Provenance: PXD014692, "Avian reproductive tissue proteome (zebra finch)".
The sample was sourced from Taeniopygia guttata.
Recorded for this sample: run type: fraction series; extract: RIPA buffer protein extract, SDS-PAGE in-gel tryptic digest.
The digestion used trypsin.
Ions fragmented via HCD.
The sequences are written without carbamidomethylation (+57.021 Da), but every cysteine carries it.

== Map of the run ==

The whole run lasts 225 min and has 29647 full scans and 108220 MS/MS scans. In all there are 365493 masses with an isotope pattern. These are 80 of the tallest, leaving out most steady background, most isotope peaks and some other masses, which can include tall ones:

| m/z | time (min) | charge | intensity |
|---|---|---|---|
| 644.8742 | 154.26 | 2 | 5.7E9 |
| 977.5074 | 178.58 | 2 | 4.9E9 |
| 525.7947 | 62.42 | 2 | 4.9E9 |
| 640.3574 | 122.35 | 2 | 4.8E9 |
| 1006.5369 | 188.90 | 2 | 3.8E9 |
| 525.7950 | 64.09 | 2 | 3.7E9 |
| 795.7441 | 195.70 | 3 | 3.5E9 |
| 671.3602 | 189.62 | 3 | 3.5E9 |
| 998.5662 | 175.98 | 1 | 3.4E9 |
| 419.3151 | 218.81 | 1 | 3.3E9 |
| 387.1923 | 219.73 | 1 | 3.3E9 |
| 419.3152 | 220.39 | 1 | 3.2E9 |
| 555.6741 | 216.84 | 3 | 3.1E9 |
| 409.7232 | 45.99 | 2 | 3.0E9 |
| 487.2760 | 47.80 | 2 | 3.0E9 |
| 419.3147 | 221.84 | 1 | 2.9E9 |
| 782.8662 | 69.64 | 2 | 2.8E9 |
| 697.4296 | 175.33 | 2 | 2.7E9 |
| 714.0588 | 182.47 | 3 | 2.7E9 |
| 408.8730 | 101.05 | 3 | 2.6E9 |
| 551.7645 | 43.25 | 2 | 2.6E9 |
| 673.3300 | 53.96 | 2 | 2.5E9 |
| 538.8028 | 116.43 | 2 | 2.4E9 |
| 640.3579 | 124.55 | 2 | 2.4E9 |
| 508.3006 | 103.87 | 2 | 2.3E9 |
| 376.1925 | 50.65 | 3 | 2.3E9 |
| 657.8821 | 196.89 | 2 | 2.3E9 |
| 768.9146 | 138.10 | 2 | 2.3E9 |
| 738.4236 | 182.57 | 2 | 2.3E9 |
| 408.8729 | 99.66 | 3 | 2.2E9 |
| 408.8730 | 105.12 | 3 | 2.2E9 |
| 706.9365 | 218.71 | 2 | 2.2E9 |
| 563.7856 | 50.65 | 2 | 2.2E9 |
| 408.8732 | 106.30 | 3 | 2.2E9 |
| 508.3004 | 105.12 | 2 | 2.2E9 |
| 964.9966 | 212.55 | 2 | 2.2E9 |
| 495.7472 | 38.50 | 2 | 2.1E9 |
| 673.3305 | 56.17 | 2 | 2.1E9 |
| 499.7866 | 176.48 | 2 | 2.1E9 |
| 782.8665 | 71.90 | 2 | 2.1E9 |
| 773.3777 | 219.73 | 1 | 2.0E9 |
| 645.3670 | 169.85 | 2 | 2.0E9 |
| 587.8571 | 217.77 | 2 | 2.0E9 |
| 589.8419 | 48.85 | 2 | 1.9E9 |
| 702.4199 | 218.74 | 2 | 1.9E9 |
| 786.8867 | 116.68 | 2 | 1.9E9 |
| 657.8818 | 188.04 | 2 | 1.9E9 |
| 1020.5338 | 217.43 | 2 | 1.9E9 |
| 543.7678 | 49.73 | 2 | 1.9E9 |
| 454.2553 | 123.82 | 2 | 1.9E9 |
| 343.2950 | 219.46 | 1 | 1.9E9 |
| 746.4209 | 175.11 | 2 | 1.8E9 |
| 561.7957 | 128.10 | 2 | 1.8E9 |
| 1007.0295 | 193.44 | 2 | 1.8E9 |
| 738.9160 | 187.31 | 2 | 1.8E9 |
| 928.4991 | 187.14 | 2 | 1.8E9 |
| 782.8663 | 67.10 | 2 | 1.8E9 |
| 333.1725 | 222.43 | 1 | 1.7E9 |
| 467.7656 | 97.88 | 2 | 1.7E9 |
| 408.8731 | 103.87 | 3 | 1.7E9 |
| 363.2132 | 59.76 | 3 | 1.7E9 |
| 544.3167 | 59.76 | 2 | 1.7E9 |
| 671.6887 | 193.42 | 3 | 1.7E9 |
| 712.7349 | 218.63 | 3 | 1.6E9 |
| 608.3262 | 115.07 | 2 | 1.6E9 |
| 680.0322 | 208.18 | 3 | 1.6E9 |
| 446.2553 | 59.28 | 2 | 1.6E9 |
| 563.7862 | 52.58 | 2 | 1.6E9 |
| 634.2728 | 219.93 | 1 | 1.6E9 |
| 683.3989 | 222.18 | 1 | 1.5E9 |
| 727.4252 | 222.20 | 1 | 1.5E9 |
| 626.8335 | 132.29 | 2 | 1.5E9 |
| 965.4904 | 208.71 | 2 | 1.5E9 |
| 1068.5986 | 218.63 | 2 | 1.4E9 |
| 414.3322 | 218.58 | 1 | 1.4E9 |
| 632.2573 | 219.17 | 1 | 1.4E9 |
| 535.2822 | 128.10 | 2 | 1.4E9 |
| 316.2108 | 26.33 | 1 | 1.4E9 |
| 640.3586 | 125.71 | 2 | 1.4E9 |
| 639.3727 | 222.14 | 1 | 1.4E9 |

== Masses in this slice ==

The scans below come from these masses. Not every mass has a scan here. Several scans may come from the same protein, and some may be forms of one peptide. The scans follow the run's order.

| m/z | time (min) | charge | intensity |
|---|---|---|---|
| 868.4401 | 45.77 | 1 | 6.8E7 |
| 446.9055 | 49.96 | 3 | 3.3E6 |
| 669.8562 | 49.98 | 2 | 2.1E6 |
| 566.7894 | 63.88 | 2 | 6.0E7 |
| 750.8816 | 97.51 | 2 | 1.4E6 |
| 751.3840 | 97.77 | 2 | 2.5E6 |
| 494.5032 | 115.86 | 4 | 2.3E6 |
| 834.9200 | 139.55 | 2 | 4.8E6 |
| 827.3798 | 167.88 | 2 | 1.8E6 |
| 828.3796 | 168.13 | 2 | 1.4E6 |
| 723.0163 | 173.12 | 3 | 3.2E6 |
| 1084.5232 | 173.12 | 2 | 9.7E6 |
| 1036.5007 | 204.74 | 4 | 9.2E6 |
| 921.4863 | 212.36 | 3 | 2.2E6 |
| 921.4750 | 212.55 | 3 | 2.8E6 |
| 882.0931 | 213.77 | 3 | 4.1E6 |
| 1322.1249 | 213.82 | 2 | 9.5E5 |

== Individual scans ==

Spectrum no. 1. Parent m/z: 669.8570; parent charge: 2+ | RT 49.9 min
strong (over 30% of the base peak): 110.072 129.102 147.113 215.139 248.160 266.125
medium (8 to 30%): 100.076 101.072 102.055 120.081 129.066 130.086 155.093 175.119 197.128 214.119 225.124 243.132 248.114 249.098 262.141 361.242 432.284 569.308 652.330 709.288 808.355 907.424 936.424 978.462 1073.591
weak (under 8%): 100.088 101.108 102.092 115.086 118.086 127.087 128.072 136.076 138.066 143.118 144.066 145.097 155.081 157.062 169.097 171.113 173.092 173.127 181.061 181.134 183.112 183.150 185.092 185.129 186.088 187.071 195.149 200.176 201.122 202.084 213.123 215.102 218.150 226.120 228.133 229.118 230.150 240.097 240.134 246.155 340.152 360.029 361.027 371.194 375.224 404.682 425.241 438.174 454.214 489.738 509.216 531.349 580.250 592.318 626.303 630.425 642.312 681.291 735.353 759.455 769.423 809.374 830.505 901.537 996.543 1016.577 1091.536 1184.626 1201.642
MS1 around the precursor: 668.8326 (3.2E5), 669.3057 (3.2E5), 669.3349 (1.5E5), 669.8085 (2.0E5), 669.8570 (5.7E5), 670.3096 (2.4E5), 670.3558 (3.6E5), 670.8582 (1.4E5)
Proposed sequence: HQGDAAEVVALTK (0.99)
Peak annotations:
147.113  y1
248.160  y2
361.242  y3
432.284  y4
531.349  y5
630.425  y6
759.455  y7
830.505  y8
901.537  y9
1016.577  y10
1073.591  y11
1201.642  y12
266.125  b2
438.174  b4
509.216  b5
580.250  b6
709.288  b7
808.355  b8
404.682  b8 2+
907.424  b9
454.214  b9 2+
978.462  b10
489.738  b10 2+
1091.536  b11
129.102  y1-H2O
130.086  y1-NH3
230.150  y2-H2O
1184.626  y12-NH3
592.318  y12-H2O 2+
248.114  b2-H2O
249.098  b2-NH3
681.291  a7
143.118  int. VA-CO
171.113  int. VA
185.129  int. AL
186.088  int. QG
187.071  int. DA
197.128  int. LT-H2O
201.122  int. EV-CO
215.139  int. LT
229.118  int. EV
371.194  int. AAEV
101.072  imm(Q)
101.108  imm(K)
102.055  imm(E)
110.072  imm(H)

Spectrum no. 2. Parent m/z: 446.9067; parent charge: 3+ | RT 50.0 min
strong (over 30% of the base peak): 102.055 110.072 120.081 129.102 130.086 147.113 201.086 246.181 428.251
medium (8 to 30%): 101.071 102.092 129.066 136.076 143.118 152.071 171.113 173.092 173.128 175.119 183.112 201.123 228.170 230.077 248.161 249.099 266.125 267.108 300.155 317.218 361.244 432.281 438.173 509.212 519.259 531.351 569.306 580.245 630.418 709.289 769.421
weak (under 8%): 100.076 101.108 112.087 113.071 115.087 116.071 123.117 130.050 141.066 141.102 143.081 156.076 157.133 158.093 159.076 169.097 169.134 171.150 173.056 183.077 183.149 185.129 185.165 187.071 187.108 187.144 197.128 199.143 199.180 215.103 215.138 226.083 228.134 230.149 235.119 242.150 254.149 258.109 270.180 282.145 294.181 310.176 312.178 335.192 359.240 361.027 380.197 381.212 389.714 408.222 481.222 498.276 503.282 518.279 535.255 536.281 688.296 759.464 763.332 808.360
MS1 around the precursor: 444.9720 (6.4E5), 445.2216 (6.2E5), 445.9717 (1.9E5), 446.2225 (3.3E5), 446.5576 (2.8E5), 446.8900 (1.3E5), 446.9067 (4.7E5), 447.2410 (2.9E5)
Same neutral mass as scan 1, in a different charge state and at about the same time. Recurring here: scan 1's b8, y1, y2, y3, y4, y5, y6 and y7.
Proposed sequence: HQGDAAEVVALTK (0.99)
Peak annotations:
147.113  y1
248.161  y2
361.244  y3
432.281  y4
531.351  y5
630.418  y6
759.464  y7
266.125  b2
438.173  b4
509.212  b5
580.245  b6
709.289  b7
808.360  b8
129.102  y1-H2O
130.086  y1-NH3
230.149  y2-H2O
116.071  y2-NH3 2+
249.099  b2-NH3
481.222  b10-NH3 2+
258.109  int. DAA
270.180  int. VVA
282.145  int. AEV-H2O
300.155  int. AEV
101.071  imm(Q)
101.108  imm(K)
102.055  imm(E)
110.072  imm(H)

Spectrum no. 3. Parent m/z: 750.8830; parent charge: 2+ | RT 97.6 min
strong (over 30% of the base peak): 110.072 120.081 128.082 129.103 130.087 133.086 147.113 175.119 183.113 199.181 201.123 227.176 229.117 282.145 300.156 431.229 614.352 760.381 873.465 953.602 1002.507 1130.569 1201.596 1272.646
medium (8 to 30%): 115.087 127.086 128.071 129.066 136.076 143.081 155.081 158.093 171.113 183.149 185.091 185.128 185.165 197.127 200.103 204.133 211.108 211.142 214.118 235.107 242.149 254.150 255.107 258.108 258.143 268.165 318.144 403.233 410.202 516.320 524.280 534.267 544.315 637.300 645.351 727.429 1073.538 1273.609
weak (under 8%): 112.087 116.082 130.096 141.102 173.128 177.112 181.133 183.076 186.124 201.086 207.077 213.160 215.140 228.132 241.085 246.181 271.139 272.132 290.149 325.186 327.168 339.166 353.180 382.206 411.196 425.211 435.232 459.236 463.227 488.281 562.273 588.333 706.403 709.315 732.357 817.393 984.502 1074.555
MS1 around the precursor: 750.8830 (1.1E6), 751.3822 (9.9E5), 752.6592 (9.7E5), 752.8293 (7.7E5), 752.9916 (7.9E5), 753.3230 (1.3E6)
Proposed sequence: EVAAGAELDEELVR (0.99)
Peak annotations:
175.119  y1
516.320  y4
645.351  y5
760.381  y6
873.465  y7
1002.507  y8
1073.538  y9
1130.569  y10
1201.596  y11
1272.646  y12
229.117  b2
300.156  b3
158.093  y1-NH3
984.502  y8-H2O
211.108  b2-H2O
282.145  b3-H2O
353.180  b4-H2O
410.202  b5-H2O
201.123  a2
200.103  int. AAG
242.149  int. VAA
258.108  int. GAE
271.139  int. AAGA
112.087  imm(R-NH3)

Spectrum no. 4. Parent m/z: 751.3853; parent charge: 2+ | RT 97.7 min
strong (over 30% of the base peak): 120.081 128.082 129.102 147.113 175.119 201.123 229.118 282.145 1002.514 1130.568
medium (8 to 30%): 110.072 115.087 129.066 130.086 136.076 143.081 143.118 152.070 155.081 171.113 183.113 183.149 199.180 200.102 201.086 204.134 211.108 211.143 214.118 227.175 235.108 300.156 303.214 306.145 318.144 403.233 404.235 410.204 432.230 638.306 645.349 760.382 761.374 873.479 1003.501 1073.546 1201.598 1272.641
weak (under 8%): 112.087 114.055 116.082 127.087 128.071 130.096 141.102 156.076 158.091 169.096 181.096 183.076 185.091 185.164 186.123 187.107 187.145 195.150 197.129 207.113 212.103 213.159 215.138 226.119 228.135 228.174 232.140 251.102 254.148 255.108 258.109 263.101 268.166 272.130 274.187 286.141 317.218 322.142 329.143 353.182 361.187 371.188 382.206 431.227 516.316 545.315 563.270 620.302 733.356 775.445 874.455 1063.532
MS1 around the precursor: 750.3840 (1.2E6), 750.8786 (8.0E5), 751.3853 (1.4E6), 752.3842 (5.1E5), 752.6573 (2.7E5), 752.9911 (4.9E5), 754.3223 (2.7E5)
Proposed sequence: EVAAGAELDEELVR isolated at M+1 (0.99)
Peak annotations:
175.119  y1
274.187  y2
516.316  y4
645.349  y5
760.382  y6
1002.514  y8
1073.546  y9
1130.568  y10
1201.598  y11
1272.641  y12
229.118  b2
300.156  b3
371.188  b4
158.091  y1-NH3
211.108  b2-H2O
282.145  b3-H2O
353.182  b4-H2O
410.204  b5-H2O
201.123  a2
200.102  int. AAG
258.109  int. GAE
329.143  int. AGAE
112.087  imm(R-NH3)

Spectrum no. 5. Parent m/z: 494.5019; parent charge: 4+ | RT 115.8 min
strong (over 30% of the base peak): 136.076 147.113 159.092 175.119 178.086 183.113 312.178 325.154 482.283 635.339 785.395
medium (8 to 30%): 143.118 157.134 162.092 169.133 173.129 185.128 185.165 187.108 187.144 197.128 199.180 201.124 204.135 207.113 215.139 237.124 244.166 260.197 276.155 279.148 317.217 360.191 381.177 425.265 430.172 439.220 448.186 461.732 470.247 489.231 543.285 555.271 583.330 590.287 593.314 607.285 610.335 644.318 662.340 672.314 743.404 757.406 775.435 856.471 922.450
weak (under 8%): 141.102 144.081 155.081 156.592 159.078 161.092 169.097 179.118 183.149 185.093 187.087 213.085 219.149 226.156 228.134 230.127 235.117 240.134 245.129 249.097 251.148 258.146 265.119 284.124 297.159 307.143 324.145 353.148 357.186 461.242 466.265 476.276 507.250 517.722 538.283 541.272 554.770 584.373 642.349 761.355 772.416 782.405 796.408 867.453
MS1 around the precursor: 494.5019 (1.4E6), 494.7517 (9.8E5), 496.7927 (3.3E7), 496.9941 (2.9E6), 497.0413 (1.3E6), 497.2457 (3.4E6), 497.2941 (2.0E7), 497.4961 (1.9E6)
Proposed sequence: AERPSMLHWAWQGLHR (0.99)
Peak annotations:
175.119  y1
312.178  y2
156.592  y2 2+
425.265  y3
482.283  y4
610.335  y5
796.408  y6
867.453  y7
357.186  b3
541.272  b5
672.314  b6
785.395  b7
922.450  b8
461.732  b8 2+
554.770  b9 2+
590.287  b10 2+
555.271  b14 3+
593.314  y5-NH3
297.159  y5-NH3 2+
644.318  a6
159.092  imm(W)

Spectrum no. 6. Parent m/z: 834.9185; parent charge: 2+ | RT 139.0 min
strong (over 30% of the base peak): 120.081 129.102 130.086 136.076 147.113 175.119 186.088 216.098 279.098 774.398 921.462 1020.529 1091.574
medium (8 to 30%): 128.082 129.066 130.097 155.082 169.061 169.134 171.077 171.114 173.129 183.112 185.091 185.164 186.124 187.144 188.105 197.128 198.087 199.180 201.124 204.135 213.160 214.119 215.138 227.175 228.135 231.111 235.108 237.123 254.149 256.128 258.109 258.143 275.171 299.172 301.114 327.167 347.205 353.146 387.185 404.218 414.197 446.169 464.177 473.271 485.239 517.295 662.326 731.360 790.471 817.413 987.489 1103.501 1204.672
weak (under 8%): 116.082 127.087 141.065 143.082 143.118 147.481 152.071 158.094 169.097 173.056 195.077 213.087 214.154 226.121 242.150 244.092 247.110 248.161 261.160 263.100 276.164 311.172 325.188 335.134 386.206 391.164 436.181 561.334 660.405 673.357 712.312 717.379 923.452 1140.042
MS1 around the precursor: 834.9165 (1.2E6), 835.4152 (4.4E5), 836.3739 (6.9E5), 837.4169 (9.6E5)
Proposed sequence: YDGQIAVFGAELQEK isolated at M+1 (0.99)
Peak annotations:
147.113  y1
404.218  y3
517.295  y4
717.379  y6
774.398  y7
921.462  y8
1020.529  y9
1091.574  y10
1204.672  y11
279.098  b2
464.177  b4
129.102  y1-H2O
130.086  y1-NH3
258.143  y2-H2O
386.206  y3-H2O
387.185  y3-NH3
446.169  b4-H2O
436.181  a4
258.109  int. GAE
299.172  int. GQI
301.114  int. DGQ
414.197  int. DGQI
120.081  imm(F)
136.076  imm(Y)

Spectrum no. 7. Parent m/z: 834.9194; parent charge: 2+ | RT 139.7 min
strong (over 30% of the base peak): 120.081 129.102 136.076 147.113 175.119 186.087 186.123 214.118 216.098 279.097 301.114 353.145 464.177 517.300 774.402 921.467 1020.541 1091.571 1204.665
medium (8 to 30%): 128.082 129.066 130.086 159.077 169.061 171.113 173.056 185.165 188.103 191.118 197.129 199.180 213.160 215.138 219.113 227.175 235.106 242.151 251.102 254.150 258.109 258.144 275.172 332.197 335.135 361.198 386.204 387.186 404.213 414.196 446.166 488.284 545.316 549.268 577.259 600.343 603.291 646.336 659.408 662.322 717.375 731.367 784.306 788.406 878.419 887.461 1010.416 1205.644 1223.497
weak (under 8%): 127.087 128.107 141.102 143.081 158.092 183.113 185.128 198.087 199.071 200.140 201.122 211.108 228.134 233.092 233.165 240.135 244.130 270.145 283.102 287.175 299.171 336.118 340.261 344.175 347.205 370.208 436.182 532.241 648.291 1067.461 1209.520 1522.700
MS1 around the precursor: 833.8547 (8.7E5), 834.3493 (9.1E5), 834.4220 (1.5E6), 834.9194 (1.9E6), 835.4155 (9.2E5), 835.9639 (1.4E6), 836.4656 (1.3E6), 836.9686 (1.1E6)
Proposed sequence: YDGQIAVFGAELQEK isolated at M+1 (0.99)
Peak annotations:
147.113  y1
404.213  y3
517.300  y4
646.336  y5
717.375  y6
774.402  y7
921.467  y8
1020.541  y9
1091.571  y10
1204.665  y11
279.097  b2
336.118  b3
464.177  b4
577.259  b5
648.291  b6
129.102  y1-H2O
130.086  y1-NH3
258.144  y2-H2O
386.204  y3-H2O
387.186  y3-NH3
446.166  b4-H2O
251.102  a2
436.182  a4
549.268  a5
129.066  int. GA
158.092  int. GQ-CO
171.113  int. AV
173.056  int. DG
185.128  int. IA
186.087  int. GQ
242.151  int. QI
258.109  int. QE
299.171  int. GQI
301.114  int. DGQ
370.208  int. GQIA
414.196  int. DGQI
120.081  imm(F)
136.076  imm(Y)

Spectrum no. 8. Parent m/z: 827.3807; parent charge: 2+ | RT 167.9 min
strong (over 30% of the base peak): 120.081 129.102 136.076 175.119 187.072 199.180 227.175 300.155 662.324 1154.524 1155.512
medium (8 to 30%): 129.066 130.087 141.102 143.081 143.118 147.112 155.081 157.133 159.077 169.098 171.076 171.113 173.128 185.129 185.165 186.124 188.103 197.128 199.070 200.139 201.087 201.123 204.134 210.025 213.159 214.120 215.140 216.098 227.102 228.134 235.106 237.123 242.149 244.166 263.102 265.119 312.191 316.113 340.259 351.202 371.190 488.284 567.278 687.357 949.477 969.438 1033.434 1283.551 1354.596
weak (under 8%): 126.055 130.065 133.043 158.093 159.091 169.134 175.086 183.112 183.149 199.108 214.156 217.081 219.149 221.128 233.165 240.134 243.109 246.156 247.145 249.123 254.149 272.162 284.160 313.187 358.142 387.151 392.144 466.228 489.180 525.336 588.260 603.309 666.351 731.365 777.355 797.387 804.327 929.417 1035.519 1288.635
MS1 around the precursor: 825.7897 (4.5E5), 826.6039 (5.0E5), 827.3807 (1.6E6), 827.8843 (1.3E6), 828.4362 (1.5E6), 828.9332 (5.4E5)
Proposed sequence: DALAEPEMMVTDFGK (0.99)
Peak annotations:
147.112  y1
204.134  y2
351.202  y3
466.228  y4
567.278  y5
666.351  y6
797.387  y7
1154.524  y10
1283.551  y11
1354.596  y12
187.072  b2
300.155  b3
371.190  b4
129.102  y1-H2O
130.087  y1-NH3
186.124  y2-H2O
159.077  a2
272.162  a3
358.142  int. PEM
489.180  int. PEMM
120.081  imm(F)

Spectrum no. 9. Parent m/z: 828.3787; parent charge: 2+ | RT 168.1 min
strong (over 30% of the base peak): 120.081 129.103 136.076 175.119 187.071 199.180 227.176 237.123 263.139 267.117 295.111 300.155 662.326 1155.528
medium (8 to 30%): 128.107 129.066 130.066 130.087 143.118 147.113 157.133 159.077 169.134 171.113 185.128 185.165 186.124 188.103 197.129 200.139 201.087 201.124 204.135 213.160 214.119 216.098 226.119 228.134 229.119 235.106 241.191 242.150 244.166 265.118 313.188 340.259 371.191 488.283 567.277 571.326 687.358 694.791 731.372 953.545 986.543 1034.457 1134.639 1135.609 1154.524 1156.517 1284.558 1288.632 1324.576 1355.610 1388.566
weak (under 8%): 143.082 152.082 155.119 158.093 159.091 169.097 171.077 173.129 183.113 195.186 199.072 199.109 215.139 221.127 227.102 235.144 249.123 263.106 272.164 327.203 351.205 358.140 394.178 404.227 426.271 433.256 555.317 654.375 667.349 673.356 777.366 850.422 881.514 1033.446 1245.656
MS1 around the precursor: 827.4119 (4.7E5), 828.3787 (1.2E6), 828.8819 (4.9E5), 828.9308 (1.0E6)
Proposed sequence: DALAEPEMMVTDFGK isolated at M+2 (0.99)
Peak annotations:
147.113  y1
204.135  y2
351.205  y3
567.277  y5
1154.524  y10
187.071  b2
300.155  b3
371.191  b4
129.103  y1-H2O
130.087  y1-NH3
186.124  y2-H2O
159.077  a2
120.081  imm(F)
1155.528  y10 13C

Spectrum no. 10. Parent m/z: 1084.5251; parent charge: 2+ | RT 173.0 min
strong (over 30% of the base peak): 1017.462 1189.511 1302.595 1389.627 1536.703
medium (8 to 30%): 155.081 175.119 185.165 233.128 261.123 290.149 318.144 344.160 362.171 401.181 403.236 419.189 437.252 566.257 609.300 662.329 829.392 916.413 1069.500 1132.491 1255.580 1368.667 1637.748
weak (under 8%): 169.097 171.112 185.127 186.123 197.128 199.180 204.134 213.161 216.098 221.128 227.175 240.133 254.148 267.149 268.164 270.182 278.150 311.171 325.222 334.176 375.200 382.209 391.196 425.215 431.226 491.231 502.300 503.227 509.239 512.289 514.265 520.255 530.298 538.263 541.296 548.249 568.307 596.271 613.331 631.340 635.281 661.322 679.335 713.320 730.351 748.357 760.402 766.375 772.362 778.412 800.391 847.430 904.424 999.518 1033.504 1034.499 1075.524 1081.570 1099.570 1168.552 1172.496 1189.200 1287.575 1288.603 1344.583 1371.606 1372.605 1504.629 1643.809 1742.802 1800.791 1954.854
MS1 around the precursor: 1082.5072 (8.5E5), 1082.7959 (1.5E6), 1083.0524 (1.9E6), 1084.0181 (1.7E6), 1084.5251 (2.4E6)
Proposed sequence: VLGPYTFSIGDTSGYGDYVR isolated at M+1 (0.99)
Peak annotations:
175.119  y1
437.252  y3
609.300  y5
772.362  y6
829.392  y7
916.413  y8
1017.462  y9
1132.491  y10
1189.511  y11
1302.595  y12
1389.627  y13
1536.703  y14
1637.748  y15
1800.791  y16
1034.499  y19 2+
213.161  b2
270.182  b3
530.298  b5
631.340  b6
778.412  b7
1172.496  y11-NH3
1371.606  y13-H2O
1372.605  y13-NH3
512.289  b5-H2O
613.331  b6-H2O
760.402  b7-H2O
847.430  b8-H2O
185.165  a2
502.300  a5
155.081  int. GP
171.112  int. LG
233.128  int. PY-CO
261.123  int. PY
268.164  int. LGP
318.144  int. GPY
344.160  int. PYT-H2O
362.171  int. PYT
419.189  int. GPYT
431.226  int. LGPY
509.239  int. PYTF
596.271  int. PYTFS

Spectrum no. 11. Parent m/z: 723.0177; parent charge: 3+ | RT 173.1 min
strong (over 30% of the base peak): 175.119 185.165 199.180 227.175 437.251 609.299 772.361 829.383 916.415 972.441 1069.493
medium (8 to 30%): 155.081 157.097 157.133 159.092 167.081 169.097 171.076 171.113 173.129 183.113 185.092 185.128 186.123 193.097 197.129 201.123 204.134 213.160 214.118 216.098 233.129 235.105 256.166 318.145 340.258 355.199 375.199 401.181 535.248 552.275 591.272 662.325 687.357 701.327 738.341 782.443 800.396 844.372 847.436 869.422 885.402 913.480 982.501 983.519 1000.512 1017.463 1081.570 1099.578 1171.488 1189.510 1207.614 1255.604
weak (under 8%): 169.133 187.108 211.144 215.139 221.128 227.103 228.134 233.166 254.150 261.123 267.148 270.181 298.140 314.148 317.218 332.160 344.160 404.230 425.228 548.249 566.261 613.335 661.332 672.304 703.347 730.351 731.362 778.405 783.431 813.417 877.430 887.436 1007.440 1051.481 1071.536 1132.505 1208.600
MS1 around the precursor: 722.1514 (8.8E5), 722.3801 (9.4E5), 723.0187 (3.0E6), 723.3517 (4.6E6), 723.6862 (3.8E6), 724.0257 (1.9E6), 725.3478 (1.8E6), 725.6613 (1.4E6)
Proposed sequence: VLGPYTFSIGDTSGYGDYVR (0.99)
Peak annotations:
175.119  y1
437.251  y3
552.275  y4
609.299  y5
772.361  y6
829.383  y7
916.415  y8
1017.463  y9
1189.510  y11
213.160  b2
270.181  b3
535.248  y4-NH3
613.335  b6-H2O
847.436  b8-H2O
185.165  a2
318.145  int. GPY
Probably co-isolated: KPVTDCVISVPSFFTDAER/3 at m/z 723.36, with y3 375.199, y5 591.272, b6 701.327, y6 738.341, b7 800.396, b8 913.480, y8 972.441, b9 1000.512, y9 1069.493, b10 1099.578

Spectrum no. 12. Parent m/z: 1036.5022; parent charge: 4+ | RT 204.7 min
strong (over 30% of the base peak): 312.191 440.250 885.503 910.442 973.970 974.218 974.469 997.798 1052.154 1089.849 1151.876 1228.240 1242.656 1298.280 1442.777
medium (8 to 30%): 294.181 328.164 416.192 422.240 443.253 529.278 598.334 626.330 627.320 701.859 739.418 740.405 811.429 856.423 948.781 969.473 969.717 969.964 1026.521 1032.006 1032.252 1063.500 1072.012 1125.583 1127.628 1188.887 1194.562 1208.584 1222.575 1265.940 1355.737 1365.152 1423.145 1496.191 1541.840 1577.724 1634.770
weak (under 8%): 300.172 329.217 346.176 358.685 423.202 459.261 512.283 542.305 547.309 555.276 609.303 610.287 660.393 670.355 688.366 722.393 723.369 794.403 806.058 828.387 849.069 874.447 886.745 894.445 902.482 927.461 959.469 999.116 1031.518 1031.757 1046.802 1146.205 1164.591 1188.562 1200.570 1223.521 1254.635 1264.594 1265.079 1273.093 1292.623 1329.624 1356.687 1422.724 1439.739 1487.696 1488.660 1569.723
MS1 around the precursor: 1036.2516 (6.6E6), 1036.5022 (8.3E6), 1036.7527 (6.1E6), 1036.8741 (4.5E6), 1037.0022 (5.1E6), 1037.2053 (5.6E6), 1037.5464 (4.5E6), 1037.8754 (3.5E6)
Proposed sequence: FTPITQWLYFDALECLPEENRDTLLTEEQCRPR isolated at M+2 (0.99)
Peak annotations:
358.685  y5 2+
423.202  y6 2+
1188.562  y9
701.859  y11 2+
894.445  y14 2+
1072.012  y17 2+
1208.584  y19 2+
806.058  y19 3+
1273.093  y20 2+
849.069  y20 3+
1329.624  y21 2+
886.745  y21 3+
1365.152  y22 2+
910.442  y22 3+
948.781  y23 3+
1496.191  y24 2+
997.798  y24 3+
1577.724  y25 2+
1052.154  y25 3+
1089.849  y26 3+
1151.876  y27 3+
1194.562  y28 3+
1228.240  y29 3+
1265.940  y30 3+
1298.280  y31 3+
973.970  y31 4+
346.176  b3
459.261  b4
688.366  b6
874.447  b7
828.387  y6-NH3
1063.500  y17-NH3 2+
1264.594  y20-NH3 2+
1487.696  y24-NH3 2+
328.164  b3-H2O
542.305  b5-H2O
670.355  b6-H2O
856.423  b7-H2O
1031.757  parent-NH3 4+
294.181  int. TPI-H2O
300.172  int. WL
312.191  int. TPI
416.192  int. TQW
440.250  int. PITQ
443.253  int. DTLL
529.278  int. ITQW
626.330  int. PITQW
739.418  int. PITQWL
974.218  y31 4+ 13C
974.469  y31 4+ 13C2
1032.006  parent-NH3 4+ 13C
1032.252  parent-NH3 4+ 13C2

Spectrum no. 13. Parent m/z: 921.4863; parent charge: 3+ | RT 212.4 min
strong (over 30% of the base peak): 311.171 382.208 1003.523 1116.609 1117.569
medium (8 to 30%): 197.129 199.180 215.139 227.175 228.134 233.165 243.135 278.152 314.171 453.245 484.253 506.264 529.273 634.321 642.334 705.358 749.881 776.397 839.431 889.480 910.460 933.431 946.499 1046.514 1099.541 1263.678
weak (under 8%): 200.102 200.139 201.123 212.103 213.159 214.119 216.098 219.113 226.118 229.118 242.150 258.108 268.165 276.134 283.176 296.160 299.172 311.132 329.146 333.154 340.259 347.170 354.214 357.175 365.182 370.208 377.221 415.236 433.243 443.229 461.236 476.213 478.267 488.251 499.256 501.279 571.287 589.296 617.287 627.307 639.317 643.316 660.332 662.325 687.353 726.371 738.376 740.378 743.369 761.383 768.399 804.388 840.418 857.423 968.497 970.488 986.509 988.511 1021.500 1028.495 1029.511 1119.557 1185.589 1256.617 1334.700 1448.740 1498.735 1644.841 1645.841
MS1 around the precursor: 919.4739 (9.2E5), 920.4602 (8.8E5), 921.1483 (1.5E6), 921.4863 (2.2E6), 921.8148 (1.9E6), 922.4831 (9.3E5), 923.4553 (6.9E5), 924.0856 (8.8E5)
Proposed sequence: ELAFQATGDLAPVNAFIGGLAAQEVMK isolated at M+1 (0.99)
Peak annotations:
278.152  y2
377.221  y3
506.264  y4
634.321  y5
705.358  y6
776.397  y7
889.480  y8
946.499  y9
1003.523  y10
1116.609  y11
1263.678  y12
1334.700  y13
1448.740  y14
243.135  b2
314.171  b3
461.236  b4
589.296  b5
660.332  b6
761.383  b7
933.431  b9
1046.514  b10
1498.735  b15
488.251  y4-H2O
617.287  y5-NH3
687.353  y6-H2O
296.160  b3-H2O
443.229  b4-H2O
571.287  b5-H2O
643.316  b6-NH3
743.369  b7-H2O
1028.495  b10-H2O
1099.541  b11-H2O
215.139  a2
433.243  a4
197.129  int. PV
200.102  int. QA
201.123  int. DL-CO
214.119  int. VN
219.113  int. AF
228.134  int. IGG
229.118  int. DL
242.150  int. GLA
258.108  int. QE
268.165  int. APV
276.134  int. FQ
299.172  int. GGLA
311.132  int. AQE-H2O
311.171  int. PVN
329.146  int. AQE
333.154  int. NAF
347.170  int. AFQ
357.175  int. QEV
382.208  int. APVN
529.273  int. PVNAF

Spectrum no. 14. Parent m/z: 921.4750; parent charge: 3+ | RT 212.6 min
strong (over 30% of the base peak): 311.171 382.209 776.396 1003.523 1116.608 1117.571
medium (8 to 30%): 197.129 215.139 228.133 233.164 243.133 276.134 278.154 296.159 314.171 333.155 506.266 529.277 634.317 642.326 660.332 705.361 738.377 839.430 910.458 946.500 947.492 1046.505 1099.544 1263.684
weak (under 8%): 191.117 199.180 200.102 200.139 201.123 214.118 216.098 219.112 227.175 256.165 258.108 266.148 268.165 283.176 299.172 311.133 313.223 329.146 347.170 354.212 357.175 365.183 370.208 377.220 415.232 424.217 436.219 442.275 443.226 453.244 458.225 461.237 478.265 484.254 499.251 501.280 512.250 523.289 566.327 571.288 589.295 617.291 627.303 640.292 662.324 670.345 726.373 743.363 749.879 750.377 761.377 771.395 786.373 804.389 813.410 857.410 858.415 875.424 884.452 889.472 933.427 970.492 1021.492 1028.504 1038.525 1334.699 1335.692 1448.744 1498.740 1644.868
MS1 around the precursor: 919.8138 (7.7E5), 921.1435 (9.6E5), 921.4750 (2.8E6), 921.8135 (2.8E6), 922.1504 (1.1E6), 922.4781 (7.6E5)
Proposed sequence: ELAFQATGDLAPVNAFIGGLAAQEVMK isolated at M+1 (0.99)
Peak annotations:
278.154  y2
377.220  y3
506.266  y4
634.317  y5
705.361  y6
776.396  y7
889.472  y8
946.500  y9
1003.523  y10
1116.608  y11
1263.684  y12
1334.699  y13
1448.744  y14
1644.868  y16
243.133  b2
314.171  b3
461.237  b4
589.295  b5
660.332  b6
761.377  b7
933.427  b9
1046.505  b10
1117.571  b11
1498.740  b15
617.291  y5-NH3
296.159  b3-H2O
443.226  b4-H2O
571.288  b5-H2O
642.326  b6-H2O
743.363  b7-H2O
1028.504  b10-H2O
1099.544  b11-H2O
215.139  a2
191.117  int. AF-CO
197.129  int. PV
200.102  int. QA
214.118  int. VN
219.112  int. AF
228.133  int. IGG
256.165  int. LAA
258.108  int. QE
268.165  int. APV
276.134  int. FQ
299.172  int. GGLA
311.133  int. AQE-H2O
311.171  int. PVN
329.146  int. AQE
333.155  int. NAF
347.170  int. AFQ
357.175  int. QEV
382.209  int. APVN
529.277  int. PVNAF
1335.692  y13 13C

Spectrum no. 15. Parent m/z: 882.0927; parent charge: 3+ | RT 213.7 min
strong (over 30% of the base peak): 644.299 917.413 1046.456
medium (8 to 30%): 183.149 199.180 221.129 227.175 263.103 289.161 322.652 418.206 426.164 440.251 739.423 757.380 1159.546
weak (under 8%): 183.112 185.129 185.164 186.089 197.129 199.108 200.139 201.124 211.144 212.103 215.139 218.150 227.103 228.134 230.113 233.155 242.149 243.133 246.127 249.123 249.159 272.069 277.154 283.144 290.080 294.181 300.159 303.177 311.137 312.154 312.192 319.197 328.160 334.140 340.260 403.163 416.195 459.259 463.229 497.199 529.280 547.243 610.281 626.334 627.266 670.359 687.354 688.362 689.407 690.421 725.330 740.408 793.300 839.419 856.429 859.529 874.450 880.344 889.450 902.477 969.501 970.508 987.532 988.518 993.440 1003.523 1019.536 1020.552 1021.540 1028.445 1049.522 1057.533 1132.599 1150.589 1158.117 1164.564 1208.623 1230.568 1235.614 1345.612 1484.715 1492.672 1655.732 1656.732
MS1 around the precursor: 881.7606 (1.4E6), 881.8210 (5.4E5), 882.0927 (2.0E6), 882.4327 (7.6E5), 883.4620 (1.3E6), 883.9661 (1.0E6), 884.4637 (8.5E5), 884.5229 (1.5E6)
Proposed sequence: FTPITQWLYFDALECLPEENR isolated at M+2 (0.99)
Peak annotations:
289.161  y2
418.206  y3
547.243  y4
644.299  y5
322.652  y5 2+
757.380  y6
917.413  y7
1046.456  y8
1159.546  y9
1230.568  y10
1345.612  y11
1492.672  y12
1655.732  y13
249.123  b2
459.259  b4
688.362  b6
874.450  b7
987.532  b8
1150.589  b9
627.266  y5-NH3
1028.445  y8-H2O
328.160  b3-H2O
670.359  b6-H2O
856.429  b7-H2O
970.508  b8-NH3
221.129  a2
183.149  int. PI-CO
185.129  int. AL
197.129  int. IT-H2O
199.108  int. TP
211.144  int. PI
212.103  int. TQ-H2O
215.139  int. IT
227.103  int. PE
230.113  int. TQ
243.133  int. LE
249.159  int. LY-CO
263.103  int. FD
272.069  int. EC-H2O
277.154  int. LY
283.144  int. YF-CO
290.080  int. EC
294.181  int. TPI-H2O
311.137  int. YF
312.192  int. TPI
334.140  int. FDA
403.163  int. LEC
416.195  int. TQW
426.164  int. YFD
440.251  int. PITQ
497.199  int. YFDA
529.280  int. ITQW
1656.732  y13 13C

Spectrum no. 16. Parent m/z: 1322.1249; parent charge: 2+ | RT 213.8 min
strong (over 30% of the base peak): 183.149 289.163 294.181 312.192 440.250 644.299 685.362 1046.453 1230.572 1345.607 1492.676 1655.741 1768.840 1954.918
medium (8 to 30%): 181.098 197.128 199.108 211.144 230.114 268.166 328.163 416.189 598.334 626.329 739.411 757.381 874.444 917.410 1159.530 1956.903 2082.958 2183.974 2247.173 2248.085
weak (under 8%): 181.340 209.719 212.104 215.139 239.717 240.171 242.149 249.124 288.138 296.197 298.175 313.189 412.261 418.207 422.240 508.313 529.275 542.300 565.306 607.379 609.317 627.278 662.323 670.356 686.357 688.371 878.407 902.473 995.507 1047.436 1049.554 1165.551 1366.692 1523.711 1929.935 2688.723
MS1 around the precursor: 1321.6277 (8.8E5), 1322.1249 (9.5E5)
Proposed sequence: FTPITQWLYFDALECLPEENR isolated at M+1 (0.99)
Peak annotations:
289.163  y2
418.207  y3
644.299  y5
757.381  y6
917.410  y7
1046.453  y8
1159.530  y9
1230.572  y10
1345.607  y11
1492.676  y12
1655.741  y13
1768.840  y14
1954.918  y15
2082.958  y16
2183.974  y17
249.124  b2
688.371  b6
874.444  b7
627.278  y5-NH3
328.163  b3-H2O
542.300  b5-H2O
670.356  b6-H2O
181.098  int. TP-H2O
183.149  int. PI-CO
197.128  int. IT-H2O
199.108  int. TP
211.144  int. PI
212.104  int. TQ-H2O
215.139  int. IT
230.114  int. TQ
294.181  int. TPI-H2O
312.192  int. TPI
440.250  int. PITQ
529.275  int. ITQW
626.329  int. PITQW
739.411  int. PITQWL

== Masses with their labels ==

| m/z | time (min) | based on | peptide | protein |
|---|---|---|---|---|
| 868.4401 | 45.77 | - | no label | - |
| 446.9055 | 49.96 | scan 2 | HQGDAAEVVALTK | UBA1 |
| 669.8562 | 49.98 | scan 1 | HQGDAAEVVALTK | UBA1 |
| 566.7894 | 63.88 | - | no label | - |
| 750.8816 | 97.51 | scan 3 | EVAAGAELDEELVR | UBA1 |
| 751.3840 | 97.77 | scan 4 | EVAAGAELDEELVR isolated at M+1 | UBA1 |
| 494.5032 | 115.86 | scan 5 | AERPSMLHWAWQGLHR | UBA1 |
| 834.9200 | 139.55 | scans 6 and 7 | YDGQIAVFGAELQEK isolated at M+1 | UBA1 |
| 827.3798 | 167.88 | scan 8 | DALAEPEMMVTDFGK | UBA1 |
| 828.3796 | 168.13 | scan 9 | DALAEPEMMVTDFGK isolated at M+2 | UBA1 |
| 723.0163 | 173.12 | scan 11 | VLGPYTFSIGDTSGYGDYVR | UBA1 |
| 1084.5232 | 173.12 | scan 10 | VLGPYTFSIGDTSGYGDYVR isolated at M+1 | UBA1 |
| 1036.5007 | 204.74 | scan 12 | FTPITQWLYFDALECLPEENRDTLLTEEQCRPR isolated at M+2 | UBA1 |
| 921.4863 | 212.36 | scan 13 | ELAFQATGDLAPVNAFIGGLAAQEVMK isolated at M+1 | UBA1 |
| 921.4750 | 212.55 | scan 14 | ELAFQATGDLAPVNAFIGGLAAQEVMK isolated at M+1 | UBA1 |
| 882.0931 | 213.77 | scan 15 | FTPITQWLYFDALECLPEENR isolated at M+2 | UBA1 |
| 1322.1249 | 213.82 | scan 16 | FTPITQWLYFDALECLPEENR isolated at M+1 | UBA1 |

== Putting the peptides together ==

- Scans 1, 2, 3, 4, 5, 6, 7, 8, 9, 10, 11, 12, 13, 14, 15 and 16: 9 peptides of E1 ubiquitin-activating enzyme (UBA1, A0A674H8E1). These scans cover residues 175-194, 214-244, 257-310, 316-348 and 352-366 of its 959 residues.